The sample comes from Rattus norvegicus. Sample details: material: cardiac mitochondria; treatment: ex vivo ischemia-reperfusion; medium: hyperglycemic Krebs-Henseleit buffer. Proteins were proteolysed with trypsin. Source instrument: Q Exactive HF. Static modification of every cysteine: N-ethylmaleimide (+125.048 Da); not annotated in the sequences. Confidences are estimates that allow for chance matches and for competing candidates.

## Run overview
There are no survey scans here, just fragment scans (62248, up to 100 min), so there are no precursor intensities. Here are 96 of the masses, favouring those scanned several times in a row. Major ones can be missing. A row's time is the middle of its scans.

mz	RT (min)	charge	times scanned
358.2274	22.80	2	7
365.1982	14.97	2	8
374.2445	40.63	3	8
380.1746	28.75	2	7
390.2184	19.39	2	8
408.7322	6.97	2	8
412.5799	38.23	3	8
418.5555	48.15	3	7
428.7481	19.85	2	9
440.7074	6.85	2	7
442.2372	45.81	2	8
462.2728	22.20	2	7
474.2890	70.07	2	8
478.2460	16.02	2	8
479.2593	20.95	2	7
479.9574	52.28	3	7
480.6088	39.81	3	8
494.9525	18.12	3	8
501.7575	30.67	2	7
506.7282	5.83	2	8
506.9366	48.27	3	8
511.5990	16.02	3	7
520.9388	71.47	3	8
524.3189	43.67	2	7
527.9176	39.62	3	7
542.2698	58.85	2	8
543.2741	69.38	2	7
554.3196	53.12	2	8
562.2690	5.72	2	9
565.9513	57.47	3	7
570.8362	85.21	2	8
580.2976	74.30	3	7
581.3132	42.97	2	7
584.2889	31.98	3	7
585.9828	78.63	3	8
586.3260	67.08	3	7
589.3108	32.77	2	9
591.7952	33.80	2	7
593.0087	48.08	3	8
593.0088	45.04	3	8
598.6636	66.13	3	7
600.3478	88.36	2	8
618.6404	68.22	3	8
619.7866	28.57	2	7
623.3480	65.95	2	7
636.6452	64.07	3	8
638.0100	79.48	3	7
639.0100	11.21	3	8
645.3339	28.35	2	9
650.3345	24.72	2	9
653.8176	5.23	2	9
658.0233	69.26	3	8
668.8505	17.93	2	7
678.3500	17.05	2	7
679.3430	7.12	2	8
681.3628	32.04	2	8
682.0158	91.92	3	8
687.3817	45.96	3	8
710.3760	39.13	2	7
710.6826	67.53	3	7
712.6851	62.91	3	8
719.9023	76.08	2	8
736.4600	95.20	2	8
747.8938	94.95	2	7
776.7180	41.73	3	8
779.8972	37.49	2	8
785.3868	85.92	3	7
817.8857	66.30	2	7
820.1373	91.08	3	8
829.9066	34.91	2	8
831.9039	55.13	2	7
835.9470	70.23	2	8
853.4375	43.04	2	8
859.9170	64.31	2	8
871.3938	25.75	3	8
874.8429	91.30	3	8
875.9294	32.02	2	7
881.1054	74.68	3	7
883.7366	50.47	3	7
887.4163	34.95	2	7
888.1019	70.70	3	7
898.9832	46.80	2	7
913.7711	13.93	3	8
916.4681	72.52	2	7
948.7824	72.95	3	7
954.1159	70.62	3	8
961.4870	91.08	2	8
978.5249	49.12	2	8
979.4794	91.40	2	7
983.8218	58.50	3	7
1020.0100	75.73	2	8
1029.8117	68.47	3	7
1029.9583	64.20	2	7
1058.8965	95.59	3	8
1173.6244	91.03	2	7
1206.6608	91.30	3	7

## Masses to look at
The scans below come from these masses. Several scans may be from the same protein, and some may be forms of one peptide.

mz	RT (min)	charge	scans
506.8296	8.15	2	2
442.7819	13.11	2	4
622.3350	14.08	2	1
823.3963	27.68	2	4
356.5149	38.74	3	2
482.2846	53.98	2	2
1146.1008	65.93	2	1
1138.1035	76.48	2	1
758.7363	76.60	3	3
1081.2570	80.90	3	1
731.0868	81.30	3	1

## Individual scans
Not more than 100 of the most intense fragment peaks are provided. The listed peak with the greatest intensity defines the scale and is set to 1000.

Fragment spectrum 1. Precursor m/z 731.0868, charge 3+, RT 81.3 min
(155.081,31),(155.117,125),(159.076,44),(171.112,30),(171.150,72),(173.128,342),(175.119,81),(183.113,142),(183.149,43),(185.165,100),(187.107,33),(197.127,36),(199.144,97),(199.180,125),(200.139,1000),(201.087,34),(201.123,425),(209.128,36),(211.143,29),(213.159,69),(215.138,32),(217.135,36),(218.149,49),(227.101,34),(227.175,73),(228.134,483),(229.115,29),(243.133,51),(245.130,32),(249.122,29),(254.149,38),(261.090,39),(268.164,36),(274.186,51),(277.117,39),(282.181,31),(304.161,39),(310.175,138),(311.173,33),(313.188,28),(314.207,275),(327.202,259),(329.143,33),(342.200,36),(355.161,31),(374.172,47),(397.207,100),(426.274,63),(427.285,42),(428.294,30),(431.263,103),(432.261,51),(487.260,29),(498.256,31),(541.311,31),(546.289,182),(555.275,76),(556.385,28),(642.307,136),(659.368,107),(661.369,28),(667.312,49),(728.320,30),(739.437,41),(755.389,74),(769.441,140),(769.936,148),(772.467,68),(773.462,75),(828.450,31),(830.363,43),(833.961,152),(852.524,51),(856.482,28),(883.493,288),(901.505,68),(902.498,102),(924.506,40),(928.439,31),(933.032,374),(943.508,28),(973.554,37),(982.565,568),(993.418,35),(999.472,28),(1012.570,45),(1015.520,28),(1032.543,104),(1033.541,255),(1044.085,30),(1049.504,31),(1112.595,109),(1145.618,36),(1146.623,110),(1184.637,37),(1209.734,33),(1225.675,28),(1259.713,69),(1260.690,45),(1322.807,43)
Ions assigned:
m/z 310.175: y2
m/z 397.207: y3
m/z 498.256: y4
m/z 555.275: y5
m/z 642.307: y6
m/z 755.389: y7
m/z 1112.595: y10
m/z 1225.675: y11
m/z 769.441: y14 2+
m/z 833.961: y15 2+
m/z 883.493: y16 2+
m/z 933.032: y17 2+
m/z 982.565: y18 2+
m/z 228.134: b2
m/z 327.202: b3
m/z 426.274: b4
m/z 924.506: y17-NH3 2+
m/z 973.554: y18-H2O 2+
m/z 200.139: a2
m/z 159.076: int. GT
m/z 171.150: int. VV-CO
m/z 173.128: int. LS-CO
m/z 183.113: int. LS-H2O
m/z 183.149: int. IP-CO
m/z 185.165: int. IV-CO
m/z 199.144: int. VV
m/z 199.180: int. LL-CO
m/z 201.123: int. LS
m/z 211.143: int. IP
m/z 213.159: int. IV
m/z 217.135: int. PF-CO
m/z 227.175: int. LL
m/z 245.130: int. PF
m/z 314.207: int. LLS
m/z 769.936: y14 2+ isotope
Peptide: NIVVVEGVRIPFLLSGTSYK
Match confidence: confident, 99%
Not ruled out: -

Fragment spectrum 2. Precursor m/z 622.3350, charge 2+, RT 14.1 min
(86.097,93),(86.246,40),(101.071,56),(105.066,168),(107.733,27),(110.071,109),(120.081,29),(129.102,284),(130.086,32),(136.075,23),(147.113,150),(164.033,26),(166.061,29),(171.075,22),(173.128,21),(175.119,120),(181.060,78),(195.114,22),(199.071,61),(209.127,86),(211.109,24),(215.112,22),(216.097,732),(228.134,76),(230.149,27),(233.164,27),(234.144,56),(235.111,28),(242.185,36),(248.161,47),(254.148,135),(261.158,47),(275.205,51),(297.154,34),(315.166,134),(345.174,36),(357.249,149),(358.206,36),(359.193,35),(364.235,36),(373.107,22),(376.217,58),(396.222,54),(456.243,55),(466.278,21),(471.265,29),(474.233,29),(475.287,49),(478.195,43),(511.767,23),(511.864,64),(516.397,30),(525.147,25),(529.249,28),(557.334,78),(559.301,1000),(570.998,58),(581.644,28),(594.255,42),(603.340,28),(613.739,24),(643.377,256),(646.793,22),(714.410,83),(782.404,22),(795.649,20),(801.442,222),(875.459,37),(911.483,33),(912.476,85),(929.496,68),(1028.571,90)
Ions assigned:
m/z 147.113: y1
m/z 248.161: y2
m/z 376.217: y3
m/z 475.287: y4
m/z 643.377: y6
m/z 714.410: y7
m/z 801.442: y8
m/z 929.496: y9
m/z 1028.571: y10
m/z 216.097: b2
m/z 315.166: b3
m/z 129.102: y1-H2O
m/z 130.086: y1-NH3
m/z 230.149: y2-H2O
m/z 358.206: y3-H2O
m/z 359.193: y3-NH3
m/z 911.483: y9-H2O
m/z 912.476: y9-NH3
m/z 199.071: b2-NH3
m/z 297.154: b3-H2O
m/z 396.222: int. PAVQ
m/z 101.071: immonium Q
Peptide: SQVQSAPAVQTK
Match confidence: confident, 99%
Not ruled out: -

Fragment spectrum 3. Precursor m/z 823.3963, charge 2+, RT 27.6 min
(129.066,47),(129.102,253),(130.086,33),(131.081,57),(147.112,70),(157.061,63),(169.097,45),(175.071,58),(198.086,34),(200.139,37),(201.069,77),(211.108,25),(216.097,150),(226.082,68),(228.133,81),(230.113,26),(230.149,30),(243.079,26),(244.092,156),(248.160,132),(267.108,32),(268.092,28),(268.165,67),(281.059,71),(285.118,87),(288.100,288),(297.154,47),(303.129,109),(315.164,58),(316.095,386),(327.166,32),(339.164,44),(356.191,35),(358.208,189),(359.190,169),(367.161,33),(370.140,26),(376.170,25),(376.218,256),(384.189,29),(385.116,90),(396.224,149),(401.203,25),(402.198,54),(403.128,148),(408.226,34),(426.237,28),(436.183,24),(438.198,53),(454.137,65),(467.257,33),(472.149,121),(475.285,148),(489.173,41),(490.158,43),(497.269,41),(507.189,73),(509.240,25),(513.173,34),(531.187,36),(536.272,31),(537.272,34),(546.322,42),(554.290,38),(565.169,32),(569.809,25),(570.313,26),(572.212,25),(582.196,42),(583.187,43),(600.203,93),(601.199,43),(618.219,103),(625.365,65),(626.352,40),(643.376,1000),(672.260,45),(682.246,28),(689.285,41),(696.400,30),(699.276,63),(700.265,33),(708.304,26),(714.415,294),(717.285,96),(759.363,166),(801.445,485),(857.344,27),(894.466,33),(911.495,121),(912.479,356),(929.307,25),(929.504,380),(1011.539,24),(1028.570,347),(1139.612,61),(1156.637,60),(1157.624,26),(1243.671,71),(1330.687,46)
Relative to scan 2, the neutral mass is about 402.12 Da heavier. The peaks in common include that scan's y2, y3, y4, y6, y7, y8, y9 and y10. Moved by the same mass: scan 2's b2 to 618.219 (b5 here), b3 to 717.285 (b6 here).
Ions assigned:
m/z 147.112: y1
m/z 248.160: y2
m/z 376.218: y3
m/z 475.285: y4
m/z 546.322: y5
m/z 643.376: y6
m/z 714.415: y7
m/z 801.445: y8
m/z 929.504: y9
m/z 1028.570: y10
m/z 1156.637: y11
m/z 1243.671: y12
m/z 1330.687: y13
m/z 316.095: b2
m/z 403.128: b3
m/z 490.158: b4
m/z 618.219: b5
m/z 717.285: b6
m/z 129.102: y1-H2O
m/z 130.086: y1-NH3
m/z 230.149: y2-H2O
m/z 358.208: y3-H2O
m/z 359.190: y3-NH3
m/z 625.365: y6-H2O
m/z 626.352: y6-NH3
m/z 696.400: y7-H2O
m/z 911.495: y9-H2O
m/z 912.479: y9-NH3
m/z 1011.539: y10-NH3
m/z 1139.612: y11-NH3
m/z 569.809: y11-H2O 2+
m/z 385.116: b3-H2O
m/z 472.149: b4-H2O
m/z 600.203: b5-H2O
m/z 699.276: b6-H2O
m/z 700.265: b6-NH3
m/z 288.100: a2
m/z 157.061: int. SS-H2O
m/z 169.097: int. AP
m/z 175.071: int. SS
m/z 198.086: int. SQ-H2O
m/z 200.139: int. QV-CO
m/z 216.097: int. SQ
m/z 228.133: int. QV
m/z 230.113: int. QT
m/z 268.165: int. PAV
m/z 285.118: int. SSQ-H2O
m/z 297.154: int. SQV-H2O
m/z 303.129: int. SSQ
m/z 315.164: int. SQV
m/z 327.166: int. SAPA
m/z 356.191: int. QVQ
m/z 384.189: int. QSAP
m/z 396.224: int. PAVQ
m/z 402.198: int. SSQV
m/z 497.269: int. PAVQT
m/z 531.187: int. CSSQ
m/z 570.313: y11-H2O 2+ isotope
Peptide: SCSSQVQSAPAVQTK
Match confidence: confident, 99%
Not ruled out: -

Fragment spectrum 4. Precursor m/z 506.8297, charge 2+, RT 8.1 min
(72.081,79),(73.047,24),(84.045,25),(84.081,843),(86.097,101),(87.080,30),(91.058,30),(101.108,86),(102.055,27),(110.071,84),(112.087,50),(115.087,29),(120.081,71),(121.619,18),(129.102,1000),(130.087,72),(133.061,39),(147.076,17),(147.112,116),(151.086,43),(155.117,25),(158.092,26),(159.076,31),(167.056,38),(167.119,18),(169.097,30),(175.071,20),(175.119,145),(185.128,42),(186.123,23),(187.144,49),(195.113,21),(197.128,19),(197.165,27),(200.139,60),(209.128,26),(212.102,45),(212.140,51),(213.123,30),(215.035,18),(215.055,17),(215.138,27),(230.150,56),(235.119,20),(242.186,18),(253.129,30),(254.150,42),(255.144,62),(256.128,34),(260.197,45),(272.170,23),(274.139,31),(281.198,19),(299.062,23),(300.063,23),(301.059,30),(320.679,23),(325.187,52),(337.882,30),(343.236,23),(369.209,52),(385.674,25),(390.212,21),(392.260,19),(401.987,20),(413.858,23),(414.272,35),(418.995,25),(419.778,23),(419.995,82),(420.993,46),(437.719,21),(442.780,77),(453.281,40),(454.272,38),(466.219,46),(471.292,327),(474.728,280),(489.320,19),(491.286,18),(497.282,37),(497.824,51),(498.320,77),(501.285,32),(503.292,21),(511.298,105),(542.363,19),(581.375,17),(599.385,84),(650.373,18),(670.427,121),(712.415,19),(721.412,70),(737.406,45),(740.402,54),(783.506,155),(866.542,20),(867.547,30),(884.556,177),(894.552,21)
Ions assigned:
m/z 147.112: y1
m/z 260.197: y2
m/z 471.292: y4
m/z 599.385: y5
m/z 670.427: y6
m/z 783.506: y7
m/z 392.260: y7 2+
m/z 884.556: y8
m/z 442.780: y8 2+
m/z 230.150: b2
m/z 343.236: b3
m/z 414.272: b4
m/z 542.363: b5
m/z 866.542: b8
m/z 129.102: y1-H2O
m/z 130.087: y1-NH3
m/z 242.186: y2-H2O
m/z 453.281: y4-H2O
m/z 454.272: y4-NH3
m/z 212.140: b2-H2O
m/z 213.123: b2-NH3
m/z 101.108: a1
m/z 497.824: p-H2O 2+
m/z 498.320: p-NH3 2+
m/z 325.187: int. PNL
m/z 84.081: immonium K-NH3
m/z 86.097: immonium L/I
Peptide: KTLAKPNLK
Match confidence: confident, 99%
Not ruled out: -

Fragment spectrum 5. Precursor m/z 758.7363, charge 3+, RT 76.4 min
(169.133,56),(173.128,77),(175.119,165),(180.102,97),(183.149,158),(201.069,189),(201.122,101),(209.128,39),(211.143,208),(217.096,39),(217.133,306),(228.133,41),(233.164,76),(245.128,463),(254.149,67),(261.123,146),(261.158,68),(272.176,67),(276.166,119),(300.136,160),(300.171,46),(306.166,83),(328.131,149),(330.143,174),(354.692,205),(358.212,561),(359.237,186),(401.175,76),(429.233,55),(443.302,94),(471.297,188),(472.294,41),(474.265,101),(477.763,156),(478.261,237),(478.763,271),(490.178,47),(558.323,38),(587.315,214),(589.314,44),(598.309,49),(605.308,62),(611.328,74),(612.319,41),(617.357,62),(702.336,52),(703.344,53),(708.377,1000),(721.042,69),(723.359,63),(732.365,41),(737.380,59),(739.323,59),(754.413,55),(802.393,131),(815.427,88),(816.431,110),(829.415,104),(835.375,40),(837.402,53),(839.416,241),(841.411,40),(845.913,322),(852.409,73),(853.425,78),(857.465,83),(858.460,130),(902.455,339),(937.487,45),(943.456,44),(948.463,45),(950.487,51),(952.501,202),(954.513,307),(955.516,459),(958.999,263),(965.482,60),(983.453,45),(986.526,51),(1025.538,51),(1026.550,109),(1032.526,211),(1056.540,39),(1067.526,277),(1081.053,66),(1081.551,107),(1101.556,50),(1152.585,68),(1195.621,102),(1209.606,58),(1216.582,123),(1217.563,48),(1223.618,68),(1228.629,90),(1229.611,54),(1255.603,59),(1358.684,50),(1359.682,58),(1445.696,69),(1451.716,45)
Ions assigned:
m/z 175.119: y1
m/z 359.237: y3
m/z 474.265: y4
m/z 611.328: y5
m/z 306.166: y5 2+
m/z 708.377: y6
m/z 354.692: y6 2+
m/z 839.416: y7
m/z 952.501: y8
m/z 1067.526: y9
m/z 1195.621: y10
m/z 598.309: y10 2+
m/z 1358.684: y11
m/z 723.359: y12 2+
m/z 802.393: y14 2+
m/z 845.913: y15 2+
m/z 902.455: y16 2+
m/z 958.999: y17 2+
m/z 1032.526: y18 2+
m/z 1081.053: y19 2+
m/z 721.042: y19 3+
m/z 211.143: b2
m/z 358.212: b3
m/z 471.297: b4
m/z 589.314: y10-H2O 2+
m/z 837.402: y15-NH3 2+
m/z 950.487: y17-NH3 2+
m/z 183.149: a2
m/z 443.302: a4
m/z 173.128: int. LS-CO
m/z 201.122: int. LS
m/z 217.133: int. PF-CO
m/z 233.164: int. FL-CO
m/z 245.128: int. PF
m/z 261.158: int. FL
m/z 558.323: int. PFLLS
m/z 1081.551: y19 2+ isotope
m/z 1359.682: y11 isotope
Peptide: IPFLLSGTSYKDLMPHDLAR
Match confidence: confident, 99%
Not ruled out: -
Probable co-eluting peptide: LMNESLM(+15.99)LVTALNPHIGYDK [z=3] - y6 732.365, y7 829.415, y8 943.456, y9 1056.540, y11 1228.629

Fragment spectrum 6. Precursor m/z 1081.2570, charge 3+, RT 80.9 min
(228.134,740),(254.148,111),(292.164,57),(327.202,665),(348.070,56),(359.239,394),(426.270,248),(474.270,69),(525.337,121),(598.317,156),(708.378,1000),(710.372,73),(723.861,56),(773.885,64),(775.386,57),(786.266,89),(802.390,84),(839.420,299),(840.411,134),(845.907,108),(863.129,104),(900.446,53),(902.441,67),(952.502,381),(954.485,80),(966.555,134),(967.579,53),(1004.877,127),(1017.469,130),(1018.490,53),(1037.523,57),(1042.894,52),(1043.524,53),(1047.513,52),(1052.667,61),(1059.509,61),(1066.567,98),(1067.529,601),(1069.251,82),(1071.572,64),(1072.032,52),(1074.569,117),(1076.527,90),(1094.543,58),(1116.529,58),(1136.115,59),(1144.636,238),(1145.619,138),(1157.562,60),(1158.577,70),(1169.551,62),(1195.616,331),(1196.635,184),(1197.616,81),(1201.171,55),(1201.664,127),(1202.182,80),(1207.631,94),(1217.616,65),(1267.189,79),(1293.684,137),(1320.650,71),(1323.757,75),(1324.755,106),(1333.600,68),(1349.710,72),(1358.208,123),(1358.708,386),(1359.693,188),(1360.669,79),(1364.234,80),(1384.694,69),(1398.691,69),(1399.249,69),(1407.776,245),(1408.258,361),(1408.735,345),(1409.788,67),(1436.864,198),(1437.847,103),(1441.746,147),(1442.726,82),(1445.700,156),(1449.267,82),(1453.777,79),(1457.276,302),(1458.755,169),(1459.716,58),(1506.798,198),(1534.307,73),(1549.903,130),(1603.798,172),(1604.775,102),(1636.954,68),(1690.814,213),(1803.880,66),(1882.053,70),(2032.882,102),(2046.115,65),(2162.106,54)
Ions assigned:
m/z 359.239: y3
m/z 474.270: y4
m/z 708.378: y6
m/z 839.420: y7
m/z 952.502: y8
m/z 1067.529: y9
m/z 1195.616: y10
m/z 598.317: y10 2+
m/z 1358.708: y11
m/z 1445.700: y12
m/z 773.885: y13 2+
m/z 1603.798: y14
m/z 802.390: y14 2+
m/z 1690.814: y15
m/z 845.907: y15 2+
m/z 1803.880: y16
m/z 902.441: y16 2+
m/z 1293.684: y23 2+
m/z 1358.208: y24 2+
m/z 1407.776: y25 2+
m/z 1457.276: y26 2+
m/z 1506.798: y27 2+
m/z 1004.877: y27 3+
m/z 228.134: b2
m/z 327.202: b3
m/z 426.270: b4
m/z 525.337: b5
m/z 966.555: b9
m/z 1323.757: b12
m/z 1436.864: b13
m/z 1636.954: b15
m/z 1882.053: b18
m/z 1144.636: b21 2+
m/z 1201.171: b22 2+
m/z 1349.710: y24-NH3 2+
m/z 1399.249: y25-NH3 2+
m/z 1136.115: b21-NH3 2+
m/z 1074.569: p-H2O 3+
m/z 292.164: int. YK
m/z 1201.664: b22 2+ isotope
m/z 1324.755: b12 isotope
Peptide: NIVVVEGVRIPFLLSGTSYKDLMPHDLAR at M+2
Match confidence: confident, 99%
Not ruled out: -

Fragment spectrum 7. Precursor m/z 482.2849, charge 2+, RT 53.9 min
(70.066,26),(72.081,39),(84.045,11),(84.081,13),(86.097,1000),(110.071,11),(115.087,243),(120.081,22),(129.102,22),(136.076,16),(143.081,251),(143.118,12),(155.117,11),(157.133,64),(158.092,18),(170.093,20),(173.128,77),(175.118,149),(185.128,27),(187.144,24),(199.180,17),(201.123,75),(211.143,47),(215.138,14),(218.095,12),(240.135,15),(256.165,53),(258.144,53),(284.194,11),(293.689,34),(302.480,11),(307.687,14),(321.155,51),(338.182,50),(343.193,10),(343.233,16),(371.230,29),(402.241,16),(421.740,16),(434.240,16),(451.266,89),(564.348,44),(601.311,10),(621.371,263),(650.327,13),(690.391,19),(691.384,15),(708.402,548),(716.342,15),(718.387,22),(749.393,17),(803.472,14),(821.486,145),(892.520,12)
Ions assigned:
m/z 175.118: y1
m/z 338.182: y2
m/z 451.266: y3
m/z 564.348: y4
m/z 621.371: y5
m/z 708.402: y6
m/z 821.486: y7
m/z 892.520: y8
m/z 143.081: b2
m/z 256.165: b3
m/z 343.193: b4
m/z 158.092: y1-NH3
m/z 321.155: y2-NH3
m/z 434.240: y3-NH3
m/z 690.391: y6-H2O
m/z 803.472: y7-H2O
m/z 402.241: y7-H2O 2+
m/z 115.087: a2
m/z 157.133: int. AL-CO
m/z 173.128: int. LS-CO
m/z 185.128: int. AL
m/z 201.123: int. LS
m/z 240.135: int. LSG-H2O
m/z 258.144: int. LSG
m/z 284.194: int. GLL
m/z 371.230: int. LSGL
m/z 86.097: immonium L/I
m/z 136.076: immonium Y
Peptide: AALSGLLYR
Match confidence: confident, 99%
Not ruled out: -

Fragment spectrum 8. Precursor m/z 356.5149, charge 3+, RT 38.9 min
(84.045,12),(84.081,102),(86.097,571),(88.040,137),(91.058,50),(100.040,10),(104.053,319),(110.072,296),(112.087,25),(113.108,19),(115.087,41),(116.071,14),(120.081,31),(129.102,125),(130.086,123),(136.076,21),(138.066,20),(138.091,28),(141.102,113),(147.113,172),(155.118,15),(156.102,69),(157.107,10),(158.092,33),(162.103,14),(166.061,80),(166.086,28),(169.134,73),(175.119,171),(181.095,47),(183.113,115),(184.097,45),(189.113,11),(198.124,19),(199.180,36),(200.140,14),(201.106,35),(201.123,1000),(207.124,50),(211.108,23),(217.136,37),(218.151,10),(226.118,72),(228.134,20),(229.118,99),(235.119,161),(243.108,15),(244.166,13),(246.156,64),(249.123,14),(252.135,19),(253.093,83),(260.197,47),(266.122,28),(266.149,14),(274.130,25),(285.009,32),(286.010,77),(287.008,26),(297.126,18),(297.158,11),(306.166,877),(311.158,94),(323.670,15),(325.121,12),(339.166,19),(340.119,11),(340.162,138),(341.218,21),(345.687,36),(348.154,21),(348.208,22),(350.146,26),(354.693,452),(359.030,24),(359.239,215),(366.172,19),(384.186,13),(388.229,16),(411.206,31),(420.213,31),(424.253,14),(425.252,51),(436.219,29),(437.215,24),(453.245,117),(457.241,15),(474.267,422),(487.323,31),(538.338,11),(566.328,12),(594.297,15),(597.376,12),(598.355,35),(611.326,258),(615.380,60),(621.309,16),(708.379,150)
Compared with scan 5, the neutral mass is about 1206.66 Da lighter. The peaks in common include scan 5's y1, y3, y4, y5, y5 2+, y6 and y6 2+.
Ions assigned:
m/z 175.119: y1
m/z 246.156: y2
m/z 359.239: y3
m/z 474.267: y4
m/z 611.326: y5
m/z 306.166: y5 2+
m/z 708.379: y6
m/z 354.693: y6 2+
m/z 420.213: y7 2+
m/z 229.118: b2
m/z 157.107: y1-H2O
m/z 158.092: y1-NH3
m/z 457.241: y4-NH3
m/z 594.297: y5-NH3
m/z 297.158: y5-H2O 2+
m/z 345.687: y6-H2O 2+
m/z 411.206: y7-H2O 2+
m/z 211.108: b2-H2O
m/z 88.040: a1
m/z 201.123: a2
m/z 207.124: int. PH-CO
m/z 235.119: int. PH
m/z 253.093: int. HD
m/z 350.146: int. PHD
m/z 437.215: int. HDLA
m/z 86.097: immonium L/I
m/z 104.053: immonium M
m/z 110.072: immonium H
m/z 112.087: immonium R-NH3
Peptide: DLMPHDLAR
Match confidence: confident, 99%
Not ruled out: -

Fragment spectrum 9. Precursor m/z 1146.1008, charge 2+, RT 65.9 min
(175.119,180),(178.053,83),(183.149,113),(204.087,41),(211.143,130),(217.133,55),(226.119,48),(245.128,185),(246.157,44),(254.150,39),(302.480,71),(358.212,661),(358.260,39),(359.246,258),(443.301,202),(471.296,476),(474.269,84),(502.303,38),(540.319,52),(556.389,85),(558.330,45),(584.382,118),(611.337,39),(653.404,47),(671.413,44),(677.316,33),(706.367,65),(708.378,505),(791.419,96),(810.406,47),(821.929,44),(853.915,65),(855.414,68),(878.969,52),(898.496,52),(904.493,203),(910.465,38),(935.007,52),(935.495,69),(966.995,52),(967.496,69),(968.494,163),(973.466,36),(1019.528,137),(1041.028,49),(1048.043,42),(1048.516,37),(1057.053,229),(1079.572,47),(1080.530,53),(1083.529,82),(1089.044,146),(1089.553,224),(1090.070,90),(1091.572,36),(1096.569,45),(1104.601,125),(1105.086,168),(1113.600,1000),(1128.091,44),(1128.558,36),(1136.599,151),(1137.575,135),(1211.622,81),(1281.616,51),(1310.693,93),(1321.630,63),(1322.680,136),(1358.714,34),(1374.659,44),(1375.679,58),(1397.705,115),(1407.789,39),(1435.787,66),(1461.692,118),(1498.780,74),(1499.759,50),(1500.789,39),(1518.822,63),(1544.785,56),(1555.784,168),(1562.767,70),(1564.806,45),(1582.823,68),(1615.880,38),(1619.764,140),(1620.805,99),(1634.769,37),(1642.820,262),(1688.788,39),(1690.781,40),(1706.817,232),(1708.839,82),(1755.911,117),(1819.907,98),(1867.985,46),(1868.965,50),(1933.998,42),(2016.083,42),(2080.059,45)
Ions assigned:
m/z 175.119: y1
m/z 246.157: y2
m/z 359.246: y3
m/z 474.269: y4
m/z 611.337: y5
m/z 708.378: y6
m/z 855.414: y7
m/z 968.494: y8
m/z 1083.529: y9
m/z 1211.622: y10
m/z 1374.659: y11
m/z 1461.692: y12
m/z 1562.767: y13
m/z 1619.764: y14
m/z 810.406: y14 2+
m/z 1706.817: y15
m/z 853.915: y15 2+
m/z 1819.907: y16
m/z 910.465: y16 2+
m/z 966.995: y17 2+
m/z 2080.059: y18
m/z 1089.044: y19 2+
m/z 211.143: b2
m/z 358.212: b3
m/z 471.296: b4
m/z 584.382: b5
m/z 671.413: b6
m/z 1079.572: b10
m/z 1322.680: b12
m/z 1435.787: b13
m/z 1582.823: b14
m/z 791.419: y7-CH4SO
m/z 1019.528: y9-CH4SO
m/z 1310.693: y11-CH4SO
m/z 1555.784: y14-CH4SO
m/z 1642.820: y15-CH4SO
m/z 1688.788: y15-H2O
m/z 1755.911: y16-CH4SO
m/z 1057.053: y19-CH4SO 2+
m/z 1080.530: y19-NH3 2+
m/z 653.404: b6-H2O
m/z 898.496: b9-H2O
m/z 1518.822: b14-CH4SO
m/z 1564.806: b14-H2O
m/z 1615.880: b15-CH4SO
m/z 183.149: a2
m/z 443.301: a4
m/z 556.389: a5
m/z 1407.789: a13
m/z 1113.600: p-CH4SO 2+
m/z 1136.599: p-H2O 2+
m/z 217.133: int. PF-CO
m/z 245.128: int. PF
m/z 558.330: int. PFLLS
m/z 967.496: y17 2+ isotope
m/z 1089.553: y19 2+ isotope
Peptide: IPFLLSGTSYKDLM(+15.99)PHDLAR at M+1
Match confidence: confident, 99%
Not ruled out: -

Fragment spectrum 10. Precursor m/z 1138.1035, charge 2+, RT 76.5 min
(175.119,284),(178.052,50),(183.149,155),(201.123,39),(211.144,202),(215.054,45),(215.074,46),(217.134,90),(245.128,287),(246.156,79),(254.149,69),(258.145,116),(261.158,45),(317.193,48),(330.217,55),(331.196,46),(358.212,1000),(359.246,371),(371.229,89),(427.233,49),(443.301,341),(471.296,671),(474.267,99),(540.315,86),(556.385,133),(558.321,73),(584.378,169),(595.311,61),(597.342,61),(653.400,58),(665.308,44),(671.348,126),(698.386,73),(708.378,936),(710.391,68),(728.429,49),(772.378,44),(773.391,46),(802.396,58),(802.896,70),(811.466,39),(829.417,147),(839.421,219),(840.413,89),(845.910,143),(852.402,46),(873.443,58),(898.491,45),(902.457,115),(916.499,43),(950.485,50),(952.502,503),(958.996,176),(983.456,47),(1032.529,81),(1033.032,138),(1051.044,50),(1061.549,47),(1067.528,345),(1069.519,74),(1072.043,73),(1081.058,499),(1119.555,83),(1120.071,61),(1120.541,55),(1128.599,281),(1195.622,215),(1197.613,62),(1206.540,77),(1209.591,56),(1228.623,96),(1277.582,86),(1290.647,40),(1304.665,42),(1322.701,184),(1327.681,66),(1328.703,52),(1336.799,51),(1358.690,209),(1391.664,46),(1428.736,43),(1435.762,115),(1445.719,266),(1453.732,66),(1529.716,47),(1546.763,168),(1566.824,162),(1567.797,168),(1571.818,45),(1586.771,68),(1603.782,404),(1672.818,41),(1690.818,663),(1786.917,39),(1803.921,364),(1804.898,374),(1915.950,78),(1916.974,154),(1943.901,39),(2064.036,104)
Ions assigned:
m/z 175.119: y1
m/z 246.156: y2
m/z 474.267: y4
m/z 708.378: y6
m/z 839.421: y7
m/z 952.502: y8
m/z 1067.528: y9
m/z 1195.622: y10
m/z 1358.690: y11
m/z 1445.719: y12
m/z 1546.763: y13
m/z 1603.782: y14
m/z 802.396: y14 2+
m/z 1690.818: y15
m/z 845.910: y15 2+
m/z 902.457: y16 2+
m/z 1916.974: y17
m/z 958.996: y17 2+
m/z 2064.036: y18
m/z 1032.529: y18 2+
m/z 1081.058: y19 2+
m/z 211.144: b2
m/z 358.212: b3
m/z 471.296: b4
m/z 584.378: b5
m/z 728.429: b7
m/z 1322.701: b12
m/z 1566.824: b14
m/z 1915.950: b17
m/z 1586.771: y14-NH3
m/z 1672.818: y15-H2O
m/z 950.485: y17-NH3 2+
m/z 1072.043: y19-H2O 2+
m/z 653.400: b6-H2O
m/z 811.466: b8-H2O
m/z 183.149: a2
m/z 330.217: a3
m/z 443.301: a4
m/z 556.385: a5
m/z 1128.599: p-H2O 2+
m/z 201.123: int. LS
m/z 217.134: int. PF-CO
m/z 245.128: int. PF
m/z 258.145: int. LSG
m/z 261.158: int. FL
m/z 371.229: int. LLSG
m/z 802.896: y14 2+ isotope
m/z 1033.032: y18 2+ isotope
Peptide: IPFLLSGTSYKDLMPHDLAR at M+1
Match confidence: confident, 99%
Not ruled out: -

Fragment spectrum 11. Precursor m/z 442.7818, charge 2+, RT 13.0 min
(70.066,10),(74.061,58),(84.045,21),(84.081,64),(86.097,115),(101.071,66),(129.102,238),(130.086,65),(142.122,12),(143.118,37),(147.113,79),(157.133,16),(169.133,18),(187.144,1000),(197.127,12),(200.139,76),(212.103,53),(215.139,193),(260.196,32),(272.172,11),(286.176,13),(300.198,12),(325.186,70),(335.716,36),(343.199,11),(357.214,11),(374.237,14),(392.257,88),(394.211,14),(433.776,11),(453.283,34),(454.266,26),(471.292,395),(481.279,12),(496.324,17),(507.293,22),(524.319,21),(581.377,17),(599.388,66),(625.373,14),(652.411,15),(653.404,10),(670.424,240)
Compared with scan 4, this peptide measures about 128.10 Da lighter. Recurring here: that scan's y1, y2, y4, y5, y6 and y7 2+. Moved by the same mass: scan 4's b3 to 215.139 (b2 here), b4 to 286.176 (b3 here).
Ions assigned:
m/z 147.113: y1
m/z 260.196: y2
m/z 374.237: y3
m/z 471.292: y4
m/z 599.388: y5
m/z 300.198: y5 2+
m/z 670.424: y6
m/z 335.716: y6 2+
m/z 392.257: y7 2+
m/z 215.139: b2
m/z 286.176: b3
m/z 129.102: y1-H2O
m/z 130.086: y1-NH3
m/z 357.214: y3-NH3
m/z 453.283: y4-H2O
m/z 454.266: y4-NH3
m/z 653.404: y6-NH3
m/z 197.127: b2-H2O
m/z 74.061: a1
m/z 187.144: a2
m/z 433.776: p-H2O 2+
m/z 200.139: int. AK
m/z 212.103: int. PN
m/z 325.186: int. PNL
m/z 70.066: immonium P
m/z 84.081: immonium K-NH3
m/z 86.097: immonium L/I
Peptide: TLAKPNLK
Match confidence: confident, 99%
Not ruled out: -

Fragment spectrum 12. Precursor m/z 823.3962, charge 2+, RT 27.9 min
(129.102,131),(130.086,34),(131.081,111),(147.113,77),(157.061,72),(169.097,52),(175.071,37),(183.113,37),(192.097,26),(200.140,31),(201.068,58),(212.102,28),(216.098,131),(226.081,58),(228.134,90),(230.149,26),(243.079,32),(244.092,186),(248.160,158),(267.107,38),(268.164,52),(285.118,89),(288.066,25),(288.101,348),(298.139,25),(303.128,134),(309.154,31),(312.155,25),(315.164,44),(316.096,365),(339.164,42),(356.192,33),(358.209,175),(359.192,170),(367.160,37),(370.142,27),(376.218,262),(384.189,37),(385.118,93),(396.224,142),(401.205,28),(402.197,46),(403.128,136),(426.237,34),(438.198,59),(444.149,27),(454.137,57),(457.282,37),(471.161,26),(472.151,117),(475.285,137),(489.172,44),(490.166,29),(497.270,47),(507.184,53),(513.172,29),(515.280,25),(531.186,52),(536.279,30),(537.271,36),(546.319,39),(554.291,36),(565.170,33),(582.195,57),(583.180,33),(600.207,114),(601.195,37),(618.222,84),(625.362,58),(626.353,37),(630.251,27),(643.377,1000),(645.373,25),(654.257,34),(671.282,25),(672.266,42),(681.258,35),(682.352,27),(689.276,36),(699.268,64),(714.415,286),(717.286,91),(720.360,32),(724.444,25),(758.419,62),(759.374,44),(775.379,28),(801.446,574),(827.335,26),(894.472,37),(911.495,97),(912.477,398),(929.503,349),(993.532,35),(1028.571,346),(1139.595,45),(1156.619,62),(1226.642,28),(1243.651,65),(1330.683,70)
The same precursor as scan 3 and at about the same time. The peaks in common include scan 3's y6, y7, y8, y9, y10, y11, y12 and y13.
Ions assigned:
m/z 147.113: y1
m/z 248.160: y2
m/z 376.218: y3
m/z 475.285: y4
m/z 546.319: y5
m/z 643.377: y6
m/z 714.415: y7
m/z 801.446: y8
m/z 929.503: y9
m/z 1028.571: y10
m/z 1156.619: y11
m/z 1243.651: y12
m/z 1330.683: y13
m/z 316.096: b2
m/z 403.128: b3
m/z 618.222: b5
m/z 717.286: b6
m/z 129.102: y1-H2O
m/z 130.086: y1-NH3
m/z 230.149: y2-H2O
m/z 358.209: y3-H2O
m/z 359.192: y3-NH3
m/z 625.362: y6-H2O
m/z 626.353: y6-NH3
m/z 911.495: y9-H2O
m/z 912.477: y9-NH3
m/z 1139.595: y11-NH3
m/z 1226.642: y12-NH3
m/z 385.118: b3-H2O
m/z 472.151: b4-H2O
m/z 600.207: b5-H2O
m/z 601.195: b5-NH3
m/z 699.268: b6-H2O
m/z 827.335: b7-H2O
m/z 288.101: a2
m/z 157.061: int. SS-H2O
m/z 169.097: int. AP
m/z 175.071: int. SS
m/z 200.140: int. QV-CO
m/z 216.098: int. SQ
m/z 228.134: int. QV
m/z 268.164: int. PAV
m/z 285.118: int. SSQ-H2O
m/z 303.128: int. SSQ
m/z 315.164: int. SQV
m/z 356.192: int. QVQ
m/z 384.189: int. QSAP
m/z 396.224: int. PAVQ
m/z 402.197: int. SSQV
m/z 497.270: int. PAVQT
m/z 531.186: int. CSSQ
Peptide: SCSSQVQSAPAVQTK
Match confidence: confident, 99%
Not ruled out: -

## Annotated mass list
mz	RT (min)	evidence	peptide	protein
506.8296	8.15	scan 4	KTLAKPNLK	Hadhb
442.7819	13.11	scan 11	TLAKPNLK	Hadhb
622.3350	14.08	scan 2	SQVQSAPAVQTK	Hadhb
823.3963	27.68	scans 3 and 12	SCSSQVQSAPAVQTK	Hadhb
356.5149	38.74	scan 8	DLMPHDLAR	Hadhb
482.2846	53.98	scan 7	AALSGLLYR	Hadhb
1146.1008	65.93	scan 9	IPFLLSGTSYKDLM(+15.99)PHDLAR at M+1	Hadhb
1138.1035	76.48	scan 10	IPFLLSGTSYKDLMPHDLAR at M+1	Hadhb
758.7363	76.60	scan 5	IPFLLSGTSYKDLMPHDLAR	Hadhb
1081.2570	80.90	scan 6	NIVVVEGVRIPFLLSGTSYKDLMPHDLAR at M+2	Hadhb
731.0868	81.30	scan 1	NIVVVEGVRIPFLLSGTSYK	Hadhb

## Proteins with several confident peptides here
- Scans 1, 2, 3, 4, 5, 6, 7, 8, 9, 10, 11 and 12: 9 peptides of Trifunctional enzyme subunit beta, mitochondrial (Hadhb, Q60587). These scans cover residues 28-42 and 45-91 of its 475 residues.